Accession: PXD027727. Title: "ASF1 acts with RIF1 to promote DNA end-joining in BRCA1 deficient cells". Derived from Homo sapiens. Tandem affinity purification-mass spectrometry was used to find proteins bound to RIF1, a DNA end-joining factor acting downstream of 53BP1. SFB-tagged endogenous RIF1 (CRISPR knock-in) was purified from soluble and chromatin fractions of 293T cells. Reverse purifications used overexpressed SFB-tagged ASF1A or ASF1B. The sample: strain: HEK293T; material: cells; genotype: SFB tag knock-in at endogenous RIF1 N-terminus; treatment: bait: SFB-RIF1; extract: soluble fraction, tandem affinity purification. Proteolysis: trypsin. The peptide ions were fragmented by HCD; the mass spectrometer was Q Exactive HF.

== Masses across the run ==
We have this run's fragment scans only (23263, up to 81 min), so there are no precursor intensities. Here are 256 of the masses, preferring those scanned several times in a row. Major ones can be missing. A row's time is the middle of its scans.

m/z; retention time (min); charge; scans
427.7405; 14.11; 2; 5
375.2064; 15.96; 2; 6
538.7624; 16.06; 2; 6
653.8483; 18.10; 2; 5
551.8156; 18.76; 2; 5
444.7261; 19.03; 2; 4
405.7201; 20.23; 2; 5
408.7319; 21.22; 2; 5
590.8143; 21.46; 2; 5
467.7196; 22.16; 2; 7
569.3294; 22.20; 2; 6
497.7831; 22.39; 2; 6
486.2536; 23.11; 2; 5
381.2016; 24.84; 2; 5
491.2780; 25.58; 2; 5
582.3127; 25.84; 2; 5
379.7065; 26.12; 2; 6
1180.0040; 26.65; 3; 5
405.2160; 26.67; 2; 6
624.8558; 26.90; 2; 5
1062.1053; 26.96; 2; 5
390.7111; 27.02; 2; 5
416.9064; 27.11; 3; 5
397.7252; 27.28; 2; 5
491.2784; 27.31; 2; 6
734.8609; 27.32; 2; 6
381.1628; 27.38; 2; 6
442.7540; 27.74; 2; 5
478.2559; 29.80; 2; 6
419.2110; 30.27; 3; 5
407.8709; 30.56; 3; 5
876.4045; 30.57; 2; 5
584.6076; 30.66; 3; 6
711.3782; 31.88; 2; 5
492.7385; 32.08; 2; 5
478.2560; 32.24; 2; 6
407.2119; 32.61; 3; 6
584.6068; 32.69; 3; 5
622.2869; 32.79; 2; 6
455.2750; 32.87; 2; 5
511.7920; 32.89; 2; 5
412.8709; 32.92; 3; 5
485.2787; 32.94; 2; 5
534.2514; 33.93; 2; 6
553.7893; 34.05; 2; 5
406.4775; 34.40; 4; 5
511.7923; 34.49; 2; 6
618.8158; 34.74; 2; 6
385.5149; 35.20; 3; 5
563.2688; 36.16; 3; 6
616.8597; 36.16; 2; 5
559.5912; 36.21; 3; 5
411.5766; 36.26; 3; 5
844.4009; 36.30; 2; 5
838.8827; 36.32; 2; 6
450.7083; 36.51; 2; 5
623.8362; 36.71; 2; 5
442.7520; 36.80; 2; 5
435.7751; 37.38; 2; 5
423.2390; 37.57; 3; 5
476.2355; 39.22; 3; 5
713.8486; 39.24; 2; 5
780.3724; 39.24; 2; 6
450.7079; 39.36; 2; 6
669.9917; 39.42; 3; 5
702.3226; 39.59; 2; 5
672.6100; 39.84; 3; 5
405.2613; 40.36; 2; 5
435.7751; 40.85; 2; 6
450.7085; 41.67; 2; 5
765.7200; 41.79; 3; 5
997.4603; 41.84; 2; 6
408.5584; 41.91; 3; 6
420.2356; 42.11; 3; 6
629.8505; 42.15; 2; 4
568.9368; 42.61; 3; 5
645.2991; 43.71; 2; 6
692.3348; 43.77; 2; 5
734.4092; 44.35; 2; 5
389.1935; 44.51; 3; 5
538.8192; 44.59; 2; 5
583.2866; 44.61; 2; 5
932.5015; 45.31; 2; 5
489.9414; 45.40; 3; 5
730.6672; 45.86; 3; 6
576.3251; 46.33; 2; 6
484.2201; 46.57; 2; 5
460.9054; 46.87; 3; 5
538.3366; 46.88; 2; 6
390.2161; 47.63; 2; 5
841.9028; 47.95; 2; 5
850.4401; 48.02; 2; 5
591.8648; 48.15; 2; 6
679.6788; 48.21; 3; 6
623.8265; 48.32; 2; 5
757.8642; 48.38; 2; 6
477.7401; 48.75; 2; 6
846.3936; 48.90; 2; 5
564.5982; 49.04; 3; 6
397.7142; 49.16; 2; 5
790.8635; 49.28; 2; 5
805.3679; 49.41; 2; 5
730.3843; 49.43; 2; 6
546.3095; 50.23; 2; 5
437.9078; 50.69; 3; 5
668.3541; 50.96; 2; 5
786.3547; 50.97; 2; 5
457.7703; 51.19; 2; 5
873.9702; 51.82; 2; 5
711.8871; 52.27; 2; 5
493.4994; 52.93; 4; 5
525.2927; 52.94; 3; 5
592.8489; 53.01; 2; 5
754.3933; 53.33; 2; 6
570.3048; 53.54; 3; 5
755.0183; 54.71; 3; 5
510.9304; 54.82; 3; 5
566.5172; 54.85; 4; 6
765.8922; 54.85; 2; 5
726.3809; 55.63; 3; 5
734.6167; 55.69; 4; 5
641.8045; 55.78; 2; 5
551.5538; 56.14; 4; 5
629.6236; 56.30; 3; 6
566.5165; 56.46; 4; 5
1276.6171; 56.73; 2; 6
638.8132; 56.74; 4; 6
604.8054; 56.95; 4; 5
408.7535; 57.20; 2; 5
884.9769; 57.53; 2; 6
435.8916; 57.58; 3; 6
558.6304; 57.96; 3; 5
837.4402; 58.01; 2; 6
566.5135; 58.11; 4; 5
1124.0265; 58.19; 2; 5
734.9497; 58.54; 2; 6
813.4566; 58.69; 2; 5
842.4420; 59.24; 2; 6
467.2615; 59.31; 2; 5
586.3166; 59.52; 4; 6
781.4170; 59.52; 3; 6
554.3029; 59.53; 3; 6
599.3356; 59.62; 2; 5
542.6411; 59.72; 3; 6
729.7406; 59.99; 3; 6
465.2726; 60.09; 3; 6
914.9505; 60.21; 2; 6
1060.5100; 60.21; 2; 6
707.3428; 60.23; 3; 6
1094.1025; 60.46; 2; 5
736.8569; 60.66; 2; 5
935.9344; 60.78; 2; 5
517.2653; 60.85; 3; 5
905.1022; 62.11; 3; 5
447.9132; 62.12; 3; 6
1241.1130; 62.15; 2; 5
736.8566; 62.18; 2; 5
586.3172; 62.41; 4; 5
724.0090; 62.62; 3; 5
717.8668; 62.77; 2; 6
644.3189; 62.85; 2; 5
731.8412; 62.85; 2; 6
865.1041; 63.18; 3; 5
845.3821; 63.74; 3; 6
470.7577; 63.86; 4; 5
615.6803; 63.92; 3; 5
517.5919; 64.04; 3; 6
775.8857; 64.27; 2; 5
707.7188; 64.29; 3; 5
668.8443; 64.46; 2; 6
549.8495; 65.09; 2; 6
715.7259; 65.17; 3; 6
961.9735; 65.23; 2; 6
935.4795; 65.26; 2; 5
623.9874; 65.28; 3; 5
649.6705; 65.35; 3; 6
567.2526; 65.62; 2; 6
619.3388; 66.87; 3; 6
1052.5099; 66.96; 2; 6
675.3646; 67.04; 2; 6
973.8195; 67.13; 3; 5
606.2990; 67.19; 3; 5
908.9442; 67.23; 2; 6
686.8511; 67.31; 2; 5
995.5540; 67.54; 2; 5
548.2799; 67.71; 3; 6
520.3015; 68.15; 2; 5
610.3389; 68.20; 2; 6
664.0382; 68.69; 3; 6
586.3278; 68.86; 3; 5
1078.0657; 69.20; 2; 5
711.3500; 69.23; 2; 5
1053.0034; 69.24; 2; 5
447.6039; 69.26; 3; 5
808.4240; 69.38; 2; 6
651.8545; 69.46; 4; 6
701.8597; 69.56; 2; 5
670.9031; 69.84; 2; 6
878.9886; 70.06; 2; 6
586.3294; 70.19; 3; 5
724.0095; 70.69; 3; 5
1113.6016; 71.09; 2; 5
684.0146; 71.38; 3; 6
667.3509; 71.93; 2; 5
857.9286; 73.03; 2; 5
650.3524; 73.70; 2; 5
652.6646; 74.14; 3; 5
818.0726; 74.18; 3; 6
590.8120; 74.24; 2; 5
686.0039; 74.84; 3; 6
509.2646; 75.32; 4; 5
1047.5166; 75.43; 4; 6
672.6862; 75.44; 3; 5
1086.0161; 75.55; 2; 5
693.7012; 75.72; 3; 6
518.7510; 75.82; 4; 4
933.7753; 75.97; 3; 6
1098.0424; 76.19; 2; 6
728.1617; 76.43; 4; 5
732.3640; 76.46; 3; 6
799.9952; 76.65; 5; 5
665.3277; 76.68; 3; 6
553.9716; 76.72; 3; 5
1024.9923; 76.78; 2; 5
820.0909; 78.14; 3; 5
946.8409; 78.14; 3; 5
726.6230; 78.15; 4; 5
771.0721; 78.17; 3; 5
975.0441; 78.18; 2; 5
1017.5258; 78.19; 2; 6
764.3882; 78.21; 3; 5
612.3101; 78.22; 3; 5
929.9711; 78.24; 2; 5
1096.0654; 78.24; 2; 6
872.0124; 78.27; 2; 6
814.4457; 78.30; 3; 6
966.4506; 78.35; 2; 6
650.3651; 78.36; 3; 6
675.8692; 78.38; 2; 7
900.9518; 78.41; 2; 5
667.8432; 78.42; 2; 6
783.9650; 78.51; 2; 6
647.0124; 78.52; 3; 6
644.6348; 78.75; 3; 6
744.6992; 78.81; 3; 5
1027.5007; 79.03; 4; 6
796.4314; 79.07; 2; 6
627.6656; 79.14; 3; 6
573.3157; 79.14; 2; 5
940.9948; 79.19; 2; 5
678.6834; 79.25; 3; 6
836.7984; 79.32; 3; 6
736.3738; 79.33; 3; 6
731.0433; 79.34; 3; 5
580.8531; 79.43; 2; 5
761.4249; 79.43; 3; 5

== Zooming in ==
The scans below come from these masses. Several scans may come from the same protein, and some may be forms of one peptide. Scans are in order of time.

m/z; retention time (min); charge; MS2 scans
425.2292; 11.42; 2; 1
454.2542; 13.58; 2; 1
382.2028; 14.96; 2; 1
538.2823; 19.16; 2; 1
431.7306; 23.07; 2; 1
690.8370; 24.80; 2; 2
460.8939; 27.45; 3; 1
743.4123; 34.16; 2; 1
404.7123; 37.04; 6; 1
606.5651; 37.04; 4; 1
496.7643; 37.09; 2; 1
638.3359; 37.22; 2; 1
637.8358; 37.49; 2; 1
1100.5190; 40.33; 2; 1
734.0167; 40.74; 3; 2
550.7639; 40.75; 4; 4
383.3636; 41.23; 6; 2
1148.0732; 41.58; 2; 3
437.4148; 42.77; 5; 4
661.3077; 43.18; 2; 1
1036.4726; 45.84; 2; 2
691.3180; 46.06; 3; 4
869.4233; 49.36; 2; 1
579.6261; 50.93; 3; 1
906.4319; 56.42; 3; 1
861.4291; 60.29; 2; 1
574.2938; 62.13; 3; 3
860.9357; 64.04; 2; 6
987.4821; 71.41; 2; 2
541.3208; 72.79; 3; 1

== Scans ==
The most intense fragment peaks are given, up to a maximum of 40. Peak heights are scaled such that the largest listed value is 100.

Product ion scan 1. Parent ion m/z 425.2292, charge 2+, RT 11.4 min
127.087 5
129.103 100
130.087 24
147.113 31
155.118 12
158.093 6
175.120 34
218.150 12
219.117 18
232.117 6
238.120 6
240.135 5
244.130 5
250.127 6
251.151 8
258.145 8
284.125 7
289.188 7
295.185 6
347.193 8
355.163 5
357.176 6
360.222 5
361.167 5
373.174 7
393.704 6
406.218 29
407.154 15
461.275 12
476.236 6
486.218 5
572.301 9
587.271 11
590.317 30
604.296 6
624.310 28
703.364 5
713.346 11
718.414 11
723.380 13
Marked peaks:
147.113	y1
406.218	y3
244.130	b2
572.301	b5
129.103	y1-H2O
130.087	y1-NH3
First choice: DKSLQMK (possible, 55%); else MKGKEEK (unlikely, 5%); else KEGEKMK (unlikely, 5%); else another sequence or form (unlikely, 35%)
The fragments do not clearly separate these candidates.
Looks chimeric with: M(ox)VQEAEK (2+), giving y3 347.193, y4 476.236, y5 604.296, y6 703.364

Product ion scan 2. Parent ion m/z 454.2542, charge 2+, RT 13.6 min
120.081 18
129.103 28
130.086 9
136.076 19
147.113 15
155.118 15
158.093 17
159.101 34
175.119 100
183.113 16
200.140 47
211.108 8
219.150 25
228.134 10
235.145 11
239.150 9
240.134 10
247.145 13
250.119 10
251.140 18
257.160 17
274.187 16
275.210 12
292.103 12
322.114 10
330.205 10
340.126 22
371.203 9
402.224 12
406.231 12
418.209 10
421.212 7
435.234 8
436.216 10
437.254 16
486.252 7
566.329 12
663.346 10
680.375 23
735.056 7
Marked peaks:
147.113	y1
275.210	y2
566.329	y4
680.375	y5
228.134	b2
129.103	y1-H2O
130.086	y1-NH3
663.346	y5-NH3
211.108	b2-NH3
200.140	a2
136.076	imm Y
First choice: NLNYQKK (probable, 95%)
From: Methylcrotonoyl-CoA carboxylase beta chain, mitochondrial (MCCC2, Q9HCC0)

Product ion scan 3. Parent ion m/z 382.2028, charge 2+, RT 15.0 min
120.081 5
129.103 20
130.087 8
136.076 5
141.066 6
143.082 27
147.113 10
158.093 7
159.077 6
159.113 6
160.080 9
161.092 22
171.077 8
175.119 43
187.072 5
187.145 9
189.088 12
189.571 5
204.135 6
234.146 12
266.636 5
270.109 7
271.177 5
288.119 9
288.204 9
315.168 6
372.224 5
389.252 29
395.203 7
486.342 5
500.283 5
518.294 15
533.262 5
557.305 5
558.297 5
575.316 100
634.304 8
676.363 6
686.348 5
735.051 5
Marked peaks:
175.119	y1
288.204	y2
389.252	y3
518.294	y4
575.316	y5
676.363	y6
189.088	b2
158.093	y1-NH3
271.177	y2-NH3
372.224	y3-NH3
500.283	y4-H2O
557.305	y5-H2O
171.077	b2-H2O
161.092	a2
141.066	internal-TG-H2O
159.077	internal-TG
187.072	internal-GE
270.109	internal-TGE-H2O
288.119	internal-TGE
First choice: STGETIR (confident, 99%)
From: T-complex protein 1 subunit alpha (TCP1, P17987)

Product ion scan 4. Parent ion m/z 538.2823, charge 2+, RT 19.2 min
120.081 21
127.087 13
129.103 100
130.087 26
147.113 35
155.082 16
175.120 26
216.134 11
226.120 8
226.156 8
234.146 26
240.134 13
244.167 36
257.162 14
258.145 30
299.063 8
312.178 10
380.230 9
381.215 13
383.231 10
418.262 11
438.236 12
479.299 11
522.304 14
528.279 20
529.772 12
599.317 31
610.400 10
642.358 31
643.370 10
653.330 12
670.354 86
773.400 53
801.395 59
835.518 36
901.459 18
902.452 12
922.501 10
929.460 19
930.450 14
Marked peaks:
147.113	y1
528.279	b4
599.317	b5
670.354	b6
801.395	b7
929.460	b8
129.103	y1-H2O
130.087	y1-NH3
257.162	y2-H2O
258.145	y2-NH3
653.330	b6-NH3
642.358	a6
773.400	a7
901.459	a8
529.772	parent-NH3++
First choice: RLEEAAMQK (confident, 99%)
From: Radical S-adenosyl methionine domain-containing protein 1, mitochondrial (RSAD1, Q9HA92)

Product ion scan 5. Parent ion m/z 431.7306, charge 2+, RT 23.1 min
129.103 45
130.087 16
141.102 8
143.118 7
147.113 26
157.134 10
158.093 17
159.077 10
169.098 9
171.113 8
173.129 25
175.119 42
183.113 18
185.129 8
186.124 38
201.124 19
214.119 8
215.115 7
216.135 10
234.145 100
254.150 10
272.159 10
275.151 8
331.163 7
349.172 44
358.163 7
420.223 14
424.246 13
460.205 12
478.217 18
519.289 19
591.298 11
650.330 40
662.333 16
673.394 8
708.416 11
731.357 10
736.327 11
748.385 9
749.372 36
Marked peaks:
147.113	y1
591.298	y5
662.333	y6
749.372	y7
201.124	b2
272.159	b3
129.103	y1-H2O
130.087	y1-NH3
731.357	y7-H2O
183.113	b2-H2O
254.150	b3-H2O
173.129	a2
First choice: LSAESLDK (probable, 95%)
From: Putative Polycomb group protein ASXL3 (ASXL3, Q9C0F0)

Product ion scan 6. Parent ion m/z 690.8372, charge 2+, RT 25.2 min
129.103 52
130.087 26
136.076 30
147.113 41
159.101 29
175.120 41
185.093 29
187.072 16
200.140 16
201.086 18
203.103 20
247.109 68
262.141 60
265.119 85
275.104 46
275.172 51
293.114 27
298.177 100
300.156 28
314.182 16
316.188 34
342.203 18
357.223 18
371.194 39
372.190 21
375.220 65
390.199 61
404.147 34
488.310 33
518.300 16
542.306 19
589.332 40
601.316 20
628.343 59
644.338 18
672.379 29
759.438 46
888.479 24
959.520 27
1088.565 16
Marked peaks:
147.113	y1
275.172	y3
390.199	y4
518.300	y5
589.332	y6
759.438	y8
888.479	y9
959.520	y10
1088.565	y11
293.114	b2
129.103	y1-H2O
130.087	y1-NH3
200.140	y2-H2O
372.190	y4-H2O
275.104	b2-H2O
404.147	b3-H2O
265.119	a2
187.072	internal-EG
201.086	internal-EA
300.156	internal-EGI
371.194	internal-AEGI
136.076	imm Y
First choice: EYEAEGIAKDGAK (confident, 99%)
From: Methylcrotonoyl-CoA carboxylase beta chain, mitochondrial (MCCC2, Q9HCC0)

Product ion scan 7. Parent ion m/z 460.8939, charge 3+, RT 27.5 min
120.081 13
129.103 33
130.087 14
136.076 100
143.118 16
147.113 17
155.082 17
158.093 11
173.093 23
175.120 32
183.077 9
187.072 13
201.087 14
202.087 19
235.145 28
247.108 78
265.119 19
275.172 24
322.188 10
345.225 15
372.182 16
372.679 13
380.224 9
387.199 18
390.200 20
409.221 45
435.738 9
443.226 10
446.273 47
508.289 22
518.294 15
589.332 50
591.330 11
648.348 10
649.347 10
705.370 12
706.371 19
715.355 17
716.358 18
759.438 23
Same neutral mass as scan 6, at another charge, but 2 min later. Recurring here: scan 6's y1, y3, y4, y5, y6 and y8.
Marked peaks:
147.113	y1
275.172	y3
390.200	y4
518.294	y5
589.332	y6
759.438	y8
380.224	y8++
129.103	y1-H2O
130.087	y1-NH3
435.738	y9-H2O++
265.119	a2
136.076	imm Y
First choice: EYEAEGIAKDGAK (confident, 99%)
From: Methylcrotonoyl-CoA carboxylase beta chain, mitochondrial (MCCC2, Q9HCC0)

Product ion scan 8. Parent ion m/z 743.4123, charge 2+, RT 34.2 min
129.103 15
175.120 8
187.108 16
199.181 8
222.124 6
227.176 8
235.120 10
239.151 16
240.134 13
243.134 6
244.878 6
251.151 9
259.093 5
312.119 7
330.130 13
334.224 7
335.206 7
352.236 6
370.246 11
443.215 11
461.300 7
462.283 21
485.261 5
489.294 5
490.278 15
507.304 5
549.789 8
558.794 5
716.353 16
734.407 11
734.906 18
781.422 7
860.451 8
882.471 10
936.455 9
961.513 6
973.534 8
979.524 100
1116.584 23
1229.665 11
Marked peaks:
175.120	y1
781.422	y7
882.471	y8
979.524	y9
1116.584	y10
558.794	y10++
1229.665	y11
370.246	b3
507.304	b4
961.513	y9-H2O
549.789	y10-H2O++
239.151	b2-H2O
240.134	b2-NH3
352.236	b3-H2O
489.294	b4-H2O
490.278	b4-NH3
734.407	parent-H2O++
734.906	parent-NH3++
187.108	internal-SV
235.120	internal-HP
251.151	internal-IH
First choice: QKIHPTSVISGYR (confident, 99%)
From: T-complex protein 1 subunit alpha (TCP1, P17987)

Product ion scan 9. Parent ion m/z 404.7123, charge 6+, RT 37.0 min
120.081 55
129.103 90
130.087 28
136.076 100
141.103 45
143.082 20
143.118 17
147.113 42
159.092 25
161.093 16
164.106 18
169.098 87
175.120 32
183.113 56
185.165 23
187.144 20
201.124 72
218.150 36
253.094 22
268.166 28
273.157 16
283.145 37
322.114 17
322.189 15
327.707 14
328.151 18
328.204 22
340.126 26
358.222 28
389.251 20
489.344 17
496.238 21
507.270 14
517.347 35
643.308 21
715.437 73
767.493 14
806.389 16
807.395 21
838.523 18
Marked peaks:
147.113	y1
517.347	y4
327.707	y5++
767.493	y6
838.523	y7
273.157	b3
129.103	y1-H2O
130.087	y1-NH3
159.092	imm W
First choice: KSGVSDHWALDDHHALHLTRK (probable, 90%)
From: Methylcrotonoyl-CoA carboxylase beta chain, mitochondrial (MCCC2, Q9HCC0)

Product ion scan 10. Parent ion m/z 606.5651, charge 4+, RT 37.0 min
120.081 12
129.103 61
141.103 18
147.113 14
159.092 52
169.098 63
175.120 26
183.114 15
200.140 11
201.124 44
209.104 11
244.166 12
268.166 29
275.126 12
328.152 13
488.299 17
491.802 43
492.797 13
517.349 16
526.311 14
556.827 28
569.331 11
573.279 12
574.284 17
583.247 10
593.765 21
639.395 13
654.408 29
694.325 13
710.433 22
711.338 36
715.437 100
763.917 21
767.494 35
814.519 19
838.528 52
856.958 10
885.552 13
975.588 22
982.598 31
Same neutral mass as scan 9, at another charge and at about the same time. Recurring here: scan 9's y1, y4, y6 and y7.
Marked peaks:
147.113	y1
517.349	y4
654.408	y5
767.494	y6
838.528	y7
975.588	y8
488.299	y8++
556.827	y9++
763.917	y13++
856.958	y14++
574.284	b6
711.338	b7
129.103	y1-H2O
694.325	b7-NH3
159.092	imm W
First choice: KSGVSDHWALDDHHALHLTRK (confident, 99%)
From: Methylcrotonoyl-CoA carboxylase beta chain, mitochondrial (MCCC2, Q9HCC0)

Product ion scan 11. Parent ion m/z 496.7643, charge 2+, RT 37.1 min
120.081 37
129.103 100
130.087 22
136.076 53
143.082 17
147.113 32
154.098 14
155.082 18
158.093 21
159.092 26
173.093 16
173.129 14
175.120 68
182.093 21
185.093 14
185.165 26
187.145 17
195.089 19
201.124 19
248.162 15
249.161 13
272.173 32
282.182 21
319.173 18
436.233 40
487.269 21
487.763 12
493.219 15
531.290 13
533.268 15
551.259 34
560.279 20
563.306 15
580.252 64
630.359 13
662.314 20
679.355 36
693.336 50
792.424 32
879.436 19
Marked peaks:
175.120	y1
493.219	y4
580.252	y5
693.336	y6
879.436	y8
201.124	b2
158.093	y1-NH3
282.182	b3-H2O
173.129	a2
487.763	parent-H2O++
First choice: LSVLSSGC[+71.0371]R (probable, 90%)
From: Biotin--protein ligase (HLCS, P50747)

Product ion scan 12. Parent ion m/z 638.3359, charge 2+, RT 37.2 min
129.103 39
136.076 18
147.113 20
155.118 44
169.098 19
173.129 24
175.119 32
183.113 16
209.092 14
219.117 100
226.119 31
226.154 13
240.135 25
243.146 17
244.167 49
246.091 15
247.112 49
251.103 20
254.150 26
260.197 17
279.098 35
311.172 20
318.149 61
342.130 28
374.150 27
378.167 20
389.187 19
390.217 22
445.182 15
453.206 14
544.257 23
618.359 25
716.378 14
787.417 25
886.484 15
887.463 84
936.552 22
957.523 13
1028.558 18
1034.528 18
Marked peaks:
147.113	y1
244.167	y2
716.378	y6
787.417	y7
886.484	y8
957.523	y9
1028.558	y10
247.112	b2
318.149	b3
389.187	b4
129.103	y1-H2O
226.154	y2-H2O
183.113	b2-CH4SO
254.150	b3-CH4SO
219.117	a2
374.150	internal-C[+71.0371]AQ
First choice: M[+15.9949]VAAVAC[+71.0371]AQVPK picked at isotope +1 (probable, 90%)
From: Methylcrotonoyl-CoA carboxylase beta chain, mitochondrial (MCCC2, Q9HCC0)

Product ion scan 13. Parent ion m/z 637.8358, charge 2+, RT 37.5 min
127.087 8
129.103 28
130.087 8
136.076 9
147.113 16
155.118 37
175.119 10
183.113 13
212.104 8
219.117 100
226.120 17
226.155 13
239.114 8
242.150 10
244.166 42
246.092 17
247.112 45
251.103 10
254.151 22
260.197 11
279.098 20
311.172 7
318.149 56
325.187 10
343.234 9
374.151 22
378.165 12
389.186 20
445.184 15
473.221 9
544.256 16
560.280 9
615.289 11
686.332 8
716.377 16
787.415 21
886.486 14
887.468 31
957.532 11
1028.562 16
Marked peaks:
147.113	y1
244.166	y2
343.234	y3
716.377	y6
787.415	y7
886.486	y8
1028.562	y10
247.112	b2
318.149	b3
389.186	b4
129.103	y1-H2O
130.087	y1-NH3
226.155	y2-H2O
183.113	b2-CH4SO
254.151	b3-CH4SO
325.187	b4-CH4SO
219.117	a2
242.150	internal-VAA
246.092	internal-AC[+71.0371]
374.151	internal-C[+71.0371]AQ
473.221	internal-C[+71.0371]AQV
First choice: M[+15.9949]VAAVAC[+71.0371]AQVPK (probable, 90%)
From: Methylcrotonoyl-CoA carboxylase beta chain, mitochondrial (MCCC2, Q9HCC0)

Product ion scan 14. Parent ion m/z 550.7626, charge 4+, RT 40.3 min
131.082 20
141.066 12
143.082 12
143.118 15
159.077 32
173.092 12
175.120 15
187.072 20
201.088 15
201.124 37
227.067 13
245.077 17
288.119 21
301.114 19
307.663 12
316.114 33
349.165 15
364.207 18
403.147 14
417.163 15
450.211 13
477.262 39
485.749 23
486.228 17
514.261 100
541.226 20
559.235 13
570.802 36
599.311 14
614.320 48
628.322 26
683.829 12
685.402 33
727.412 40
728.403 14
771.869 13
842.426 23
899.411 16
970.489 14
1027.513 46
Marked peaks:
477.262	y3
614.320	y4
307.663	y4++
727.412	y5
364.207	y5++
842.426	y6
970.489	y8
485.749	y8++
1027.513	y9
514.261	y9++
570.802	y10++
628.322	y11++
771.869	y14++
143.082	b2
559.235	b6
683.829	y12-H2O++
541.226	b6-H2O
131.082	internal-TG-CO
141.066	internal-TG-H2O
159.077	internal-TG
173.092	internal-AT
187.072	internal-GE
201.088	internal-AE
227.067	internal-ED-H2O
245.077	internal-ED
288.119	internal-TGE
301.114	internal-GGAD
316.114	internal-GEE
403.147	internal-SAED
417.163	internal-TGEE
First choice: AATGEEVSAEDLGGADLHC[+71.0371]RK (probable, 90%)
From: Methylcrotonoyl-CoA carboxylase beta chain, mitochondrial (MCCC2, Q9HCC0)

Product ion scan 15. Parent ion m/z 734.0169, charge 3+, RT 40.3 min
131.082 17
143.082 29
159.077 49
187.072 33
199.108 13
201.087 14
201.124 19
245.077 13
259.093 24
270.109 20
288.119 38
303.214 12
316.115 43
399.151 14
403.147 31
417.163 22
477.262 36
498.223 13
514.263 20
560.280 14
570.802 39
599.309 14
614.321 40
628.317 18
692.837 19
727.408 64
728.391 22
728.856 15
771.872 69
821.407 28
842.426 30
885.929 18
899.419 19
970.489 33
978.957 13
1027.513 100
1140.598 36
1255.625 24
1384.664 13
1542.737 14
Same neutral mass as scan 14, in a different charge state and at about the same time. Shared peaks include that scan's y5, y6, y8, y9, y9++, y10++, y11++ and y14++.
Marked peaks:
303.214	y2
477.262	y3
614.321	y4
727.408	y5
842.426	y6
970.489	y8
1027.513	y9
514.263	y9++
1140.598	y10
570.802	y10++
1255.625	y11
628.317	y11++
1384.664	y12
692.837	y12++
1542.737	y14
771.872	y14++
821.407	y15++
885.929	y16++
978.957	y18++
143.082	b2
131.082	internal-TG-CO
159.077	internal-TG
187.072	internal-GE
201.087	internal-AE
245.077	internal-ED
259.093	internal-EE
270.109	internal-TGE-H2O
288.119	internal-TGE
316.115	internal-GEE
403.147	internal-SAED
417.163	internal-TGEE
First choice: AATGEEVSAEDLGGADLHC[+71.0371]RK (probable, 90%)
From: Methylcrotonoyl-CoA carboxylase beta chain, mitochondrial (MCCC2, Q9HCC0)

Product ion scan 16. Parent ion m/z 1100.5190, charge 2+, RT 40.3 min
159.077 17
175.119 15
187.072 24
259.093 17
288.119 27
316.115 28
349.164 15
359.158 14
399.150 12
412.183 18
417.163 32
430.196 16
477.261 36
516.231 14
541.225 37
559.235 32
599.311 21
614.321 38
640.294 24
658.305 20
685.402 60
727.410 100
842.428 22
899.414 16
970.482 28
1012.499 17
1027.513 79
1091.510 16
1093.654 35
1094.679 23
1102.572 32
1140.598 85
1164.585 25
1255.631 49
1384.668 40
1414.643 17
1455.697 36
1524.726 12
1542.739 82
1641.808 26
The same neutral mass as scan 14, in a different charge state and at about the same time. Recurring here: that scan's b6, y3, y4, y5, y6, y8 and y9.
Marked peaks:
477.261	y3
614.321	y4
727.410	y5
842.428	y6
970.482	y8
1027.513	y9
1140.598	y10
1255.631	y11
1384.668	y12
1455.697	y13
1542.739	y14
1641.808	y15
430.196	b5
559.235	b6
658.305	b7
1524.726	y14-H2O
412.183	b5-H2O
541.225	b6-H2O
640.294	b7-H2O
1091.510	parent-H2O++
159.077	internal-TG
187.072	internal-GE
259.093	internal-EE
288.119	internal-TGE
316.115	internal-GEE
359.158	internal-ATGE
417.163	internal-TGEE
First choice: AATGEEVSAEDLGGADLHC[+71.0371]RK (probable, 90%)
From: Methylcrotonoyl-CoA carboxylase beta chain, mitochondrial (MCCC2, Q9HCC0)

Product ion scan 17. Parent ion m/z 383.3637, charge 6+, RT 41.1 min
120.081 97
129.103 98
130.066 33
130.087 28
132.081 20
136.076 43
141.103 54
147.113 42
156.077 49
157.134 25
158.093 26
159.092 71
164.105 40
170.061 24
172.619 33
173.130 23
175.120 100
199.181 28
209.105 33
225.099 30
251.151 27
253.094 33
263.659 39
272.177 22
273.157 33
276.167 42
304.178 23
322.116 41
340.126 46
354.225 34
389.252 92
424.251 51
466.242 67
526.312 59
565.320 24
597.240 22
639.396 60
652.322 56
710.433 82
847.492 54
Compared with scan 9, this peptide measures about 128.09 Da lighter. Recurring here: scan 9's b3. Shifted by that mass, divided by the ion's charge: that scan's y4 to 389.252 (y3 here), y5++ to 263.659 (y4++ here), y6 to 639.396 (y5 here), y7 to 710.433 (y6 here).
Marked peaks:
175.120	y1
276.167	y2
389.252	y3
526.312	y4
263.659	y4++
639.396	y5
710.433	y6
847.492	y7
424.251	y7++
273.157	b3
158.093	y1-NH3
322.116	internal-SDH-H2O
340.126	internal-SDH
159.092	imm W
First choice: KSGVSDHWALDDHHALHLTR (probable, 90%)
From: Methylcrotonoyl-CoA carboxylase beta chain, mitochondrial (MCCC2, Q9HCC0)

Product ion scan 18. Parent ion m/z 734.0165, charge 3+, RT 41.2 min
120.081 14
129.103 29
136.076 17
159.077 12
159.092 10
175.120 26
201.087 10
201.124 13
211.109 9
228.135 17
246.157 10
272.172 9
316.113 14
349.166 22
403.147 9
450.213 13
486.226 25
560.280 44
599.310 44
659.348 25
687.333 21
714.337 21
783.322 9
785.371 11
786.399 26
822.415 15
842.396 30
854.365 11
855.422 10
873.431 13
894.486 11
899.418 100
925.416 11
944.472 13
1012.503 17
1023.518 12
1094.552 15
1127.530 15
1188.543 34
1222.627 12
Marked peaks:
175.120	y1
349.166	y2
486.226	y3
599.310	y4
714.337	y5
785.371	y6
842.396	y7
899.418	y8
450.213	y8++
1012.503	y9
1127.530	y10
687.333	b7
786.399	b8
873.431	b9
944.472	b10
1188.543	b12
855.422	b9-H2O
159.077	internal-TG
201.087	internal-AE
228.135	internal-LGG
316.113	internal-GEE
403.147	internal-SAED
First choice: KAATGEEVSAEDLGGADLHC[+71.0371]R (probable, 90%)
From: Methylcrotonoyl-CoA carboxylase beta chain, mitochondrial (MCCC2, Q9HCC0)

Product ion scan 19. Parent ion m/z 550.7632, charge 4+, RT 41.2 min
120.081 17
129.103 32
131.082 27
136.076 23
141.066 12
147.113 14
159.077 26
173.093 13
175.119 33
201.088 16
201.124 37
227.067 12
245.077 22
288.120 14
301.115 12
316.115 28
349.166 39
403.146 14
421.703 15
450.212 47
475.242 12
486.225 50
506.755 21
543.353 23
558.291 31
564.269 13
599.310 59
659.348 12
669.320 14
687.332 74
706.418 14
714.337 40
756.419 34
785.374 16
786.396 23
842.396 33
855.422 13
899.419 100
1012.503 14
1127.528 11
Same neutral mass as scan 18, at another charge and at about the same time. The peaks in common include scan 18's y4, y5, y6, y7, y8, y8++, y9 and y10.
Marked peaks:
175.119	y1
349.166	y2
486.225	y3
599.310	y4
714.337	y5
785.374	y6
842.396	y7
421.703	y7++
899.419	y8
450.212	y8++
1012.503	y9
506.755	y9++
1127.528	y10
564.269	y10++
558.291	b6
687.332	b7
786.396	b8
669.320	b7-H2O
855.422	b9-H2O
131.082	internal-TG-CO
141.066	internal-TG-H2O
159.077	internal-TG
173.093	internal-AT
201.088	internal-AE
227.067	internal-ED-H2O
245.077	internal-ED
288.120	internal-TGE
301.115	internal-GGAD
316.115	internal-GEE
403.146	internal-SAED
First choice: KAATGEEVSAEDLGGADLHC[+71.0371]R (probable, 90%)
From: Methylcrotonoyl-CoA carboxylase beta chain, mitochondrial (MCCC2, Q9HCC0)

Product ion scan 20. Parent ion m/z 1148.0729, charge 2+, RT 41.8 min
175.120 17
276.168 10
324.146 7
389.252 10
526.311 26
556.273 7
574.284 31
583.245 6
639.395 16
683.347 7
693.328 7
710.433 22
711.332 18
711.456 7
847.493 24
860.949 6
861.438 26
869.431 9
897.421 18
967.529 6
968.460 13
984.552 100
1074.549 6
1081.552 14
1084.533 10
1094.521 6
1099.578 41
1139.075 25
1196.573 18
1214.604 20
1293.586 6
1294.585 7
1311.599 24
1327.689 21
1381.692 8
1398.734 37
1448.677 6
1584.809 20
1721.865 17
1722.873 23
The same neutral mass as scan 17, in a different charge state. Recurring here: that scan's y1, y2, y3, y4, y5, y6 and y7.
Marked peaks:
175.120	y1
276.168	y2
389.252	y3
526.311	y4
639.395	y5
710.433	y6
847.493	y7
984.552	y8
1099.578	y9
1214.604	y10
1327.689	y11
1398.734	y12
1584.809	y13
1721.865	y14
861.438	y14++
574.284	b6
897.421	b8
968.460	b9
1081.552	b10
1196.573	b11
1311.599	b12
967.529	y8-NH3
1381.692	y12-NH3
556.273	b6-H2O
693.328	b7-H2O
1293.586	b12-H2O
1294.585	b12-NH3
869.431	a8
1139.075	parent-H2O++
324.146	internal-HW
1722.873	y14 isotope
First choice: KSGVSDHWALDDHHALHLTR (confident, 99%)
From: Methylcrotonoyl-CoA carboxylase beta chain, mitochondrial (MCCC2, Q9HCC0)

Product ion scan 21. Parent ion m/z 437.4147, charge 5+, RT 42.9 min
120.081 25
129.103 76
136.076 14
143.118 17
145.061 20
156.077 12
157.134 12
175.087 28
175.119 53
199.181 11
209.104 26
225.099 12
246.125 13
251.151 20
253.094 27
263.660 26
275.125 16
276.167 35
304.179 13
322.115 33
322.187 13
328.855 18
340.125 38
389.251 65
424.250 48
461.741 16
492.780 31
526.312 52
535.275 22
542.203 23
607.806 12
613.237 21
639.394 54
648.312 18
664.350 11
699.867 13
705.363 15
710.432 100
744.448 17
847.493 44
Relative to scan 20, the neutral mass is about 112.09 Da lighter. Recurring here: scan 20's y1, y2, y3, y4, y5, y6 and y7.
Marked peaks:
175.119	y1
276.167	y2
389.251	y3
526.312	y4
263.660	y4++
639.394	y5
710.432	y6
847.493	y7
424.250	y7++
492.780	y8++
328.855	y8+++
607.806	y10++
664.350	y11++
699.867	y12++
145.061	b2
209.104	internal-HA
225.099	internal-DH-CO
251.151	internal-LH
253.094	internal-DH
275.125	internal-HH
322.115	internal-SDH-H2O
322.187	internal-HAL
340.125	internal-SDH
542.203	internal-SDHW(ox)
First choice: SGVSDHW(ox)ALDDHHALHLTR (possible, 55%); else SGVSDH(ox)WALDDHHALHLTR (unlikely, 15%); else another sequence or form (unlikely, 30%)
The peaks do not settle the modification site.
From: Methylcrotonoyl-CoA carboxylase beta chain, mitochondrial (MCCC2, Q9HCC0), if the peptide is right

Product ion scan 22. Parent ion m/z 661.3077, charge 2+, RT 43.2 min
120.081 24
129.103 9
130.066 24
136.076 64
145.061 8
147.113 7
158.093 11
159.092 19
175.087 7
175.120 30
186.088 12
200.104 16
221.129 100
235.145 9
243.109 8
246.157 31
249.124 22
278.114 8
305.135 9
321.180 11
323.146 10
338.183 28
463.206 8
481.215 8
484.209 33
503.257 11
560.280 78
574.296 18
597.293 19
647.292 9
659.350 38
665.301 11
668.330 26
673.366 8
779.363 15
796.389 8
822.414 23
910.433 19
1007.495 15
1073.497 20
Marked peaks:
147.113	y1
321.180	y3
484.209	y4
597.293	y5
668.330	y6
796.389	y7
910.433	y8
1073.497	y9
249.124	b2
129.103	y1-H2O
779.363	y7-NH3
221.129	a2
200.104	internal-QA
243.109	internal-NQ
278.114	internal-YN
120.081	imm F
136.076	imm Y
First choice: TFYNQAIM(diox)SSK (probable, 90%)
From: Methylcrotonoyl-CoA carboxylase beta chain, mitochondrial (MCCC2, Q9HCC0)

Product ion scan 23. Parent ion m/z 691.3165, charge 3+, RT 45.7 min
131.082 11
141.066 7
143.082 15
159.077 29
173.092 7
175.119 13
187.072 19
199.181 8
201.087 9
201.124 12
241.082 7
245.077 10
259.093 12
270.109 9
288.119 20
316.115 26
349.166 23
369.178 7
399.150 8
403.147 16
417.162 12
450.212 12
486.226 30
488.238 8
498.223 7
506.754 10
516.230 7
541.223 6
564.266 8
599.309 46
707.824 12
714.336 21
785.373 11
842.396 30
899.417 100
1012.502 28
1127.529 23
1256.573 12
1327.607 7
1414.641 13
Compared with scan 14, the neutral mass is about 128.09 Da lighter. Recurring here: scan 14's b2. Moved by the same mass: scan 14's y3 to 349.166 (y2 here), y4 to 486.226 (y3 here), y5 to 599.309 (y4 here), y6 to 714.336 (y5 here), y8 to 842.396 (y7 here).
Marked peaks:
175.119	y1
349.166	y2
486.226	y3
599.309	y4
714.336	y5
785.373	y6
842.396	y7
899.417	y8
450.212	y8++
1012.502	y9
506.754	y9++
1127.529	y10
564.266	y10++
1256.573	y11
1327.607	y12
1414.641	y13
707.824	y13++
143.082	b2
541.223	b6-H2O
131.082	internal-TG-CO
141.066	internal-TG-H2O
159.077	internal-TG
173.092	internal-AT
187.072	internal-GE
201.087	internal-AE
241.082	internal-EE-H2O
245.077	internal-ED
259.093	internal-EE
270.109	internal-TGE-H2O
288.119	internal-TGE
316.115	internal-GEE
403.147	internal-SAED
417.162	internal-TGEE
First choice: AATGEEVSAEDLGGADLHC[+71.0371]R (probable, 90%)
From: Methylcrotonoyl-CoA carboxylase beta chain, mitochondrial (MCCC2, Q9HCC0)

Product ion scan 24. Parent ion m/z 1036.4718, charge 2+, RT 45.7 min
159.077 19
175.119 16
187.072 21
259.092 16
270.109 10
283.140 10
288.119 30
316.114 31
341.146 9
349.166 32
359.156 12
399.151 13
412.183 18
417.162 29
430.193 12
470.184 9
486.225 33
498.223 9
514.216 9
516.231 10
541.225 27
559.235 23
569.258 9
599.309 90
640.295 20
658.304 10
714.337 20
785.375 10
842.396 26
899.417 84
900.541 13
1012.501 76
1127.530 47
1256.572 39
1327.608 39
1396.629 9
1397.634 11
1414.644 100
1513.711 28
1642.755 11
The same neutral mass as scan 23, at another charge and at about the same time. Recurring here: scan 23's y6, y7, y8, y9, y10, y11, y12 and y13.
Marked peaks:
175.119	y1
349.166	y2
486.225	y3
599.309	y4
714.337	y5
785.375	y6
842.396	y7
899.417	y8
1012.501	y9
1127.530	y10
1256.572	y11
1327.608	y12
1414.644	y13
1513.711	y14
1642.755	y15
430.193	b5
559.235	b6
658.304	b7
1396.629	y13-H2O
283.140	b4-H2O
412.183	b5-H2O
541.225	b6-H2O
640.295	b7-H2O
159.077	internal-TG
187.072	internal-GE
259.092	internal-EE
270.109	internal-TGE-H2O
288.119	internal-TGE
316.114	internal-GEE
359.156	internal-ATGE
417.162	internal-TGEE
1397.634	y13-H2O isotope
First choice: AATGEEVSAEDLGGADLHC[+71.0371]R (probable, 90%)
From: Methylcrotonoyl-CoA carboxylase beta chain, mitochondrial (MCCC2, Q9HCC0)

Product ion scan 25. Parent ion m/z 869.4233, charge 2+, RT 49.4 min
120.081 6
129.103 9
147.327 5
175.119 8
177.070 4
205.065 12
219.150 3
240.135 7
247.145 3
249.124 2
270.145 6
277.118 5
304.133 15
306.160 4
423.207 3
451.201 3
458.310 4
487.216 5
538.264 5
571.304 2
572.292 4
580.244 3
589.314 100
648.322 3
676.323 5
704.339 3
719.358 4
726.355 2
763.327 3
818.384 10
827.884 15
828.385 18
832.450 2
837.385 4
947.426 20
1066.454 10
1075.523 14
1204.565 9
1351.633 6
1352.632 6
Marked peaks:
648.322	y6
719.358	y7
832.450	y8
129.103	y1-H2O
1075.523	y10-NH3
538.264	y10-NH3++
First choice: VSGVEC[+71.0371]M[+15.9949]IIAN[+0.9840]DATVK (unlikely, 30%); else another sequence or form (likely, 70%)
From: Methylcrotonoyl-CoA carboxylase beta chain, mitochondrial (MCCC2, Q9HCC0), if the peptide is right

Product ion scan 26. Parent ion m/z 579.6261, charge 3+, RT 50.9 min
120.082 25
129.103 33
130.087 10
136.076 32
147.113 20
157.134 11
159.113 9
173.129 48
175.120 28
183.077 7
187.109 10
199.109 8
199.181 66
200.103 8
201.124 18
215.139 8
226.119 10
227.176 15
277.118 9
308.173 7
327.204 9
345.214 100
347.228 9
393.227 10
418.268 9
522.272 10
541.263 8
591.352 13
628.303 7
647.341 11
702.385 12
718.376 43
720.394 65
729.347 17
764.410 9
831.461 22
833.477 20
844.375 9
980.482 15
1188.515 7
Marked peaks:
147.113	y1
347.228	y3
418.268	y4
647.341	y6
718.376	y7
831.461	y8
187.109	b2
129.103	y1-H2O
130.087	y1-NH3
201.124	y4-NH3++
226.119	b3-H2O
159.113	a2
First choice: VSGVEC[+71.0371]M[+15.9949]IIANDATVK (probable, 90%)
From: Methylcrotonoyl-CoA carboxylase beta chain, mitochondrial (MCCC2, Q9HCC0)

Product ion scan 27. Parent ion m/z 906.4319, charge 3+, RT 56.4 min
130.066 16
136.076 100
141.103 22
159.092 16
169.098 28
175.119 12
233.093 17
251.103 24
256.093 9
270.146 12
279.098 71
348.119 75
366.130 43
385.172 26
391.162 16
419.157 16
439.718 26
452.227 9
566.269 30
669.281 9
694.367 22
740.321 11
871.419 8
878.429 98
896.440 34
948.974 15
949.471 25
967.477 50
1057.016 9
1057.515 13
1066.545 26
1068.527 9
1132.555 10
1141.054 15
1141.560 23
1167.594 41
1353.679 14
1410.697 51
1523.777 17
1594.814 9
Marked peaks: none
First choice: unknown

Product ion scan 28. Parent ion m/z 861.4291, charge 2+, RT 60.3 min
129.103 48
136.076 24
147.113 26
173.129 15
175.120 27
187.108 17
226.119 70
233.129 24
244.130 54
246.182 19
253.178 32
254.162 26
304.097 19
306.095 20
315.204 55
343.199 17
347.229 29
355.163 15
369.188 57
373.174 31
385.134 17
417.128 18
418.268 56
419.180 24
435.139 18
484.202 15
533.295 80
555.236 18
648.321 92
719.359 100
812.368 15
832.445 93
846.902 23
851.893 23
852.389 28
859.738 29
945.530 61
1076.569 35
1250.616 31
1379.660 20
Against scan 26, the neutral mass is about 15.01 Da lighter. The peaks in common include scan 26's b2, y1, y3 and y4.
Marked peaks:
147.113	y1
246.182	y2
347.229	y3
418.268	y4
533.295	y5
648.321	y6
719.359	y7
832.445	y8
945.530	y9
1076.569	y10
1250.616	y11
1379.660	y12
187.108	b2
244.130	b3
343.199	b4
129.103	y1-H2O
226.119	b3-H2O
315.204	a4
304.097	internal-EC[+71.0371]
306.095	internal-C[+71.0371]M
373.174	internal-SGVE
417.128	internal-EC[+71.0371]M-H2O
419.180	internal-C[+71.0371]MI
435.139	internal-EC[+71.0371]M
First choice: VSGVEC[+71.0371]MIIAN[+0.9840]DATVK (probable, 90%)
From: Methylcrotonoyl-CoA carboxylase beta chain, mitochondrial (MCCC2, Q9HCC0)

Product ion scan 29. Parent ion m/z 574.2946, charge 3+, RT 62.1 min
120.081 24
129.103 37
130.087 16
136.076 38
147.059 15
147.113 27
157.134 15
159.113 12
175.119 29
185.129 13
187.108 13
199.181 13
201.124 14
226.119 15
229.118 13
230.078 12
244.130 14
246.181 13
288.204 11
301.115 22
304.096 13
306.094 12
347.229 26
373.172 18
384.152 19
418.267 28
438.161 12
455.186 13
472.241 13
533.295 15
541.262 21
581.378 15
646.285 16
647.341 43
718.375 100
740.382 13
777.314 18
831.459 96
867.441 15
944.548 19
Relative to scan 28, this peptide measures about 0.98 Da lighter. Recurring here: that scan's b2, b3, y1, y2, y3, y4 and y5. Shifted by that mass: scan 28's y6 to 647.341, y7 to 718.375, y8 to 831.459, y9 to 944.548.
Marked peaks:
147.113	y1
246.181	y2
347.229	y3
418.267	y4
533.295	y5
647.341	y6
718.375	y7
831.459	y8
944.548	y9
187.108	b2
244.130	b3
472.241	b5
646.285	b6
129.103	y1-H2O
130.087	y1-NH3
201.124	y4-NH3++
226.119	b3-H2O
159.113	a2
157.134	internal-IA-CO
185.129	internal-IA
229.118	internal-VE
230.078	internal-ND
301.115	internal-AND
304.096	internal-EC[+71.0371]
306.094	internal-C[+71.0371]M
373.172	internal-SGVE
First choice: VSGVEC[+71.0371]MIIANDATVK (probable, 90%)
From: Methylcrotonoyl-CoA carboxylase beta chain, mitochondrial (MCCC2, Q9HCC0)

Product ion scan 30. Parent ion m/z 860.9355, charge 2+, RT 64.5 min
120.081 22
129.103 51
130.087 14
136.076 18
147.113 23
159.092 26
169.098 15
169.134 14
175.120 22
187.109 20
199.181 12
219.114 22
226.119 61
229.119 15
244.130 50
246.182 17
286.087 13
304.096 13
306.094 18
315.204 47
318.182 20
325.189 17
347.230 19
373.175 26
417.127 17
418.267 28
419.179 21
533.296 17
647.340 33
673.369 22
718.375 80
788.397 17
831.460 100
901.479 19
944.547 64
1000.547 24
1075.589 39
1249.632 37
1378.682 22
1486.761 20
The same neutral mass as scan 29, at another charge, but 2 min later. Shared peaks include that scan's y2, y3, y4, y5, y6, y7, y8 and y9.
Marked peaks:
147.113	y1
246.182	y2
347.230	y3
418.267	y4
533.296	y5
647.340	y6
718.375	y7
831.460	y8
944.547	y9
1075.589	y10
1249.632	y11
1378.682	y12
187.109	b2
244.130	b3
129.103	y1-H2O
130.087	y1-NH3
169.098	b2-H2O
226.119	b3-H2O
325.189	b4-H2O
229.119	internal-VE
286.087	internal-EC[+71.0371]-H2O
304.096	internal-EC[+71.0371]
306.094	internal-C[+71.0371]M
373.175	internal-SGVE
419.179	internal-C[+71.0371]MI
First choice: VSGVEC[+71.0371]MIIANDATVK (probable, 90%)
From: Methylcrotonoyl-CoA carboxylase beta chain, mitochondrial (MCCC2, Q9HCC0)

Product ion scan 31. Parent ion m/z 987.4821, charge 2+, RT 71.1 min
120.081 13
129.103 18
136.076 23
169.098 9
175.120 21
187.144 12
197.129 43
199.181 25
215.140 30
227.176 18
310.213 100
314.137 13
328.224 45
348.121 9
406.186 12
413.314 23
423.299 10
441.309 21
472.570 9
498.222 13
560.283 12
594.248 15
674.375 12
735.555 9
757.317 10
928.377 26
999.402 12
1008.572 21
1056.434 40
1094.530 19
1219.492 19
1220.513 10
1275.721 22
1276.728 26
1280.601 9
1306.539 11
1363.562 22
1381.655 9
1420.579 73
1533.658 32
Marked peaks:
175.120	y1
406.186	y3
594.248	y5
757.317	y6
928.377	y8
999.402	y9
1056.434	y10
1219.492	y11
1306.539	y12
1363.562	y13
1420.579	y14
1533.658	y15
215.140	b2
328.224	b3
441.309	b4
197.129	b2-H2O
310.213	b3-H2O
423.299	b4-H2O
187.144	a2
413.314	a4
199.181	internal-LI-CO
227.176	internal-LI
136.076	imm Y
First choice: ITLIIGGSYGAGNYGMC[+71.0371]GR (probable, 90%)
From: Methylcrotonoyl-CoA carboxylase beta chain, mitochondrial (MCCC2, Q9HCC0)

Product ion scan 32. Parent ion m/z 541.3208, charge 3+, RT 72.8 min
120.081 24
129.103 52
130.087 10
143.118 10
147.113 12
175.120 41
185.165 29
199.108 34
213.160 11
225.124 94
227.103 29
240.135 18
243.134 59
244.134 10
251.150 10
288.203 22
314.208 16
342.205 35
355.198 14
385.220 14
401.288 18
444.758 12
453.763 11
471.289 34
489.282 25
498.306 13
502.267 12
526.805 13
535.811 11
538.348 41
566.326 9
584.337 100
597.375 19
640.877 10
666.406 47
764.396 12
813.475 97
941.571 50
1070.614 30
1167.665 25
Marked peaks:
175.120	y1
288.203	y2
401.288	y3
538.348	y4
666.406	y5
813.475	y6
941.571	y7
471.289	y7++
1070.614	y8
535.811	y8++
1167.665	y9
584.337	y9++
640.877	y10++
498.306	y12+++
243.134	b2
342.205	b3
526.805	y8-H2O++
225.124	b2-H2O
314.208	a3
185.165	internal-LV-CO
199.108	internal-PE-CO
213.160	internal-LV
227.103	internal-PE
251.150	internal-HI
355.198	internal-PEK
502.267	internal-PEKF
120.081	imm F
First choice: (ac)-SLVIPEKFQHILR (confident, 99%)
From: Small ribosomal subunit protein uS13 (RPS18, P62269)

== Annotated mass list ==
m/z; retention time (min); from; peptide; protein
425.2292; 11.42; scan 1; DKSLQMK (uncertain); -
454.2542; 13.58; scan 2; NLNYQKK; MCCC2
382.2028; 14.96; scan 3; STGETIR; TCP1
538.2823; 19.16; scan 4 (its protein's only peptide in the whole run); RLEEAAMQK; RSAD1 (rests on one peptide)
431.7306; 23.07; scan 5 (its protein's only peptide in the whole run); LSAESLDK; ASXL3 (rests on one peptide)
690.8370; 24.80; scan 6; EYEAEGIAKDGAK; MCCC2
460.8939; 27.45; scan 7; EYEAEGIAKDGAK; MCCC2
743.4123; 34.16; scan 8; QKIHPTSVISGYR; TCP1
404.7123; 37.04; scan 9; KSGVSDHWALDDHHALHLTRK; MCCC2
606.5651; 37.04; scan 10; KSGVSDHWALDDHHALHLTRK; MCCC2
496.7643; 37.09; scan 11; LSVLSSGC[+71.0371]R; HLCS
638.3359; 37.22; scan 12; M[+15.9949]VAAVAC[+71.0371]AQVPK picked at isotope +1; MCCC2
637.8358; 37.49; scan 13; M[+15.9949]VAAVAC[+71.0371]AQVPK; MCCC2
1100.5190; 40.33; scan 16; AATGEEVSAEDLGGADLHC[+71.0371]RK; MCCC2
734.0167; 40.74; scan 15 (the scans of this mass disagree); AATGEEVSAEDLGGADLHC[+71.0371]RK; MCCC2
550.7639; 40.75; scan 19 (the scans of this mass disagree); KAATGEEVSAEDLGGADLHC[+71.0371]R; MCCC2
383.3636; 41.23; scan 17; KSGVSDHWALDDHHALHLTR; MCCC2
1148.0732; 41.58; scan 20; KSGVSDHWALDDHHALHLTR; MCCC2
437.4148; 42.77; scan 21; SGVSDHW(ox)ALDDHHALHLTR (uncertain); MCCC2, if the peptide is right
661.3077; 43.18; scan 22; TFYNQAIM(diox)SSK; MCCC2
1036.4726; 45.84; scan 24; AATGEEVSAEDLGGADLHC[+71.0371]R; MCCC2
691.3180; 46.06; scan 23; AATGEEVSAEDLGGADLHC[+71.0371]R; MCCC2
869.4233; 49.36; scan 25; VSGVEC[+71.0371]M[+15.9949]IIAN[+0.9840]DATVK (only a guess); MCCC2, if the peptide is right
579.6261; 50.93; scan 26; VSGVEC[+71.0371]M[+15.9949]IIANDATVK; MCCC2
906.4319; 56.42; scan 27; unknown; -
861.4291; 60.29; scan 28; VSGVEC[+71.0371]MIIAN[+0.9840]DATVK; MCCC2
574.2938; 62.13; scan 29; VSGVEC[+71.0371]MIIANDATVK; MCCC2
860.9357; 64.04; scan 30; VSGVEC[+71.0371]MIIANDATVK; MCCC2
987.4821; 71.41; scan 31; ITLIIGGSYGAGNYGMC[+71.0371]GR; MCCC2
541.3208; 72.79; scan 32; (ac)-SLVIPEKFQHILR; RPS18

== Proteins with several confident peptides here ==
- Scans 2, 6, 7, 9, 10, 12, 13, 14, 15, 16, 17, 18, 19, 20, 22, 23, 24, 26, 28, 29, 30 and 31: 11 peptides of Methylcrotonoyl-CoA carboxylase beta chain, mitochondrial (MCCC2, Q9HCC0). These scans cover residues 126-141, 194-204, 248-289, 293-299 and 412-455 of its 563 residues. Scans 21 and 25 may belong here too.
- Scans 3 and 8: 2 peptides of T-complex protein 1 subunit alpha (TCP1, P17987). These scans cover residues 12-18 and 110-122 of its 556 residues.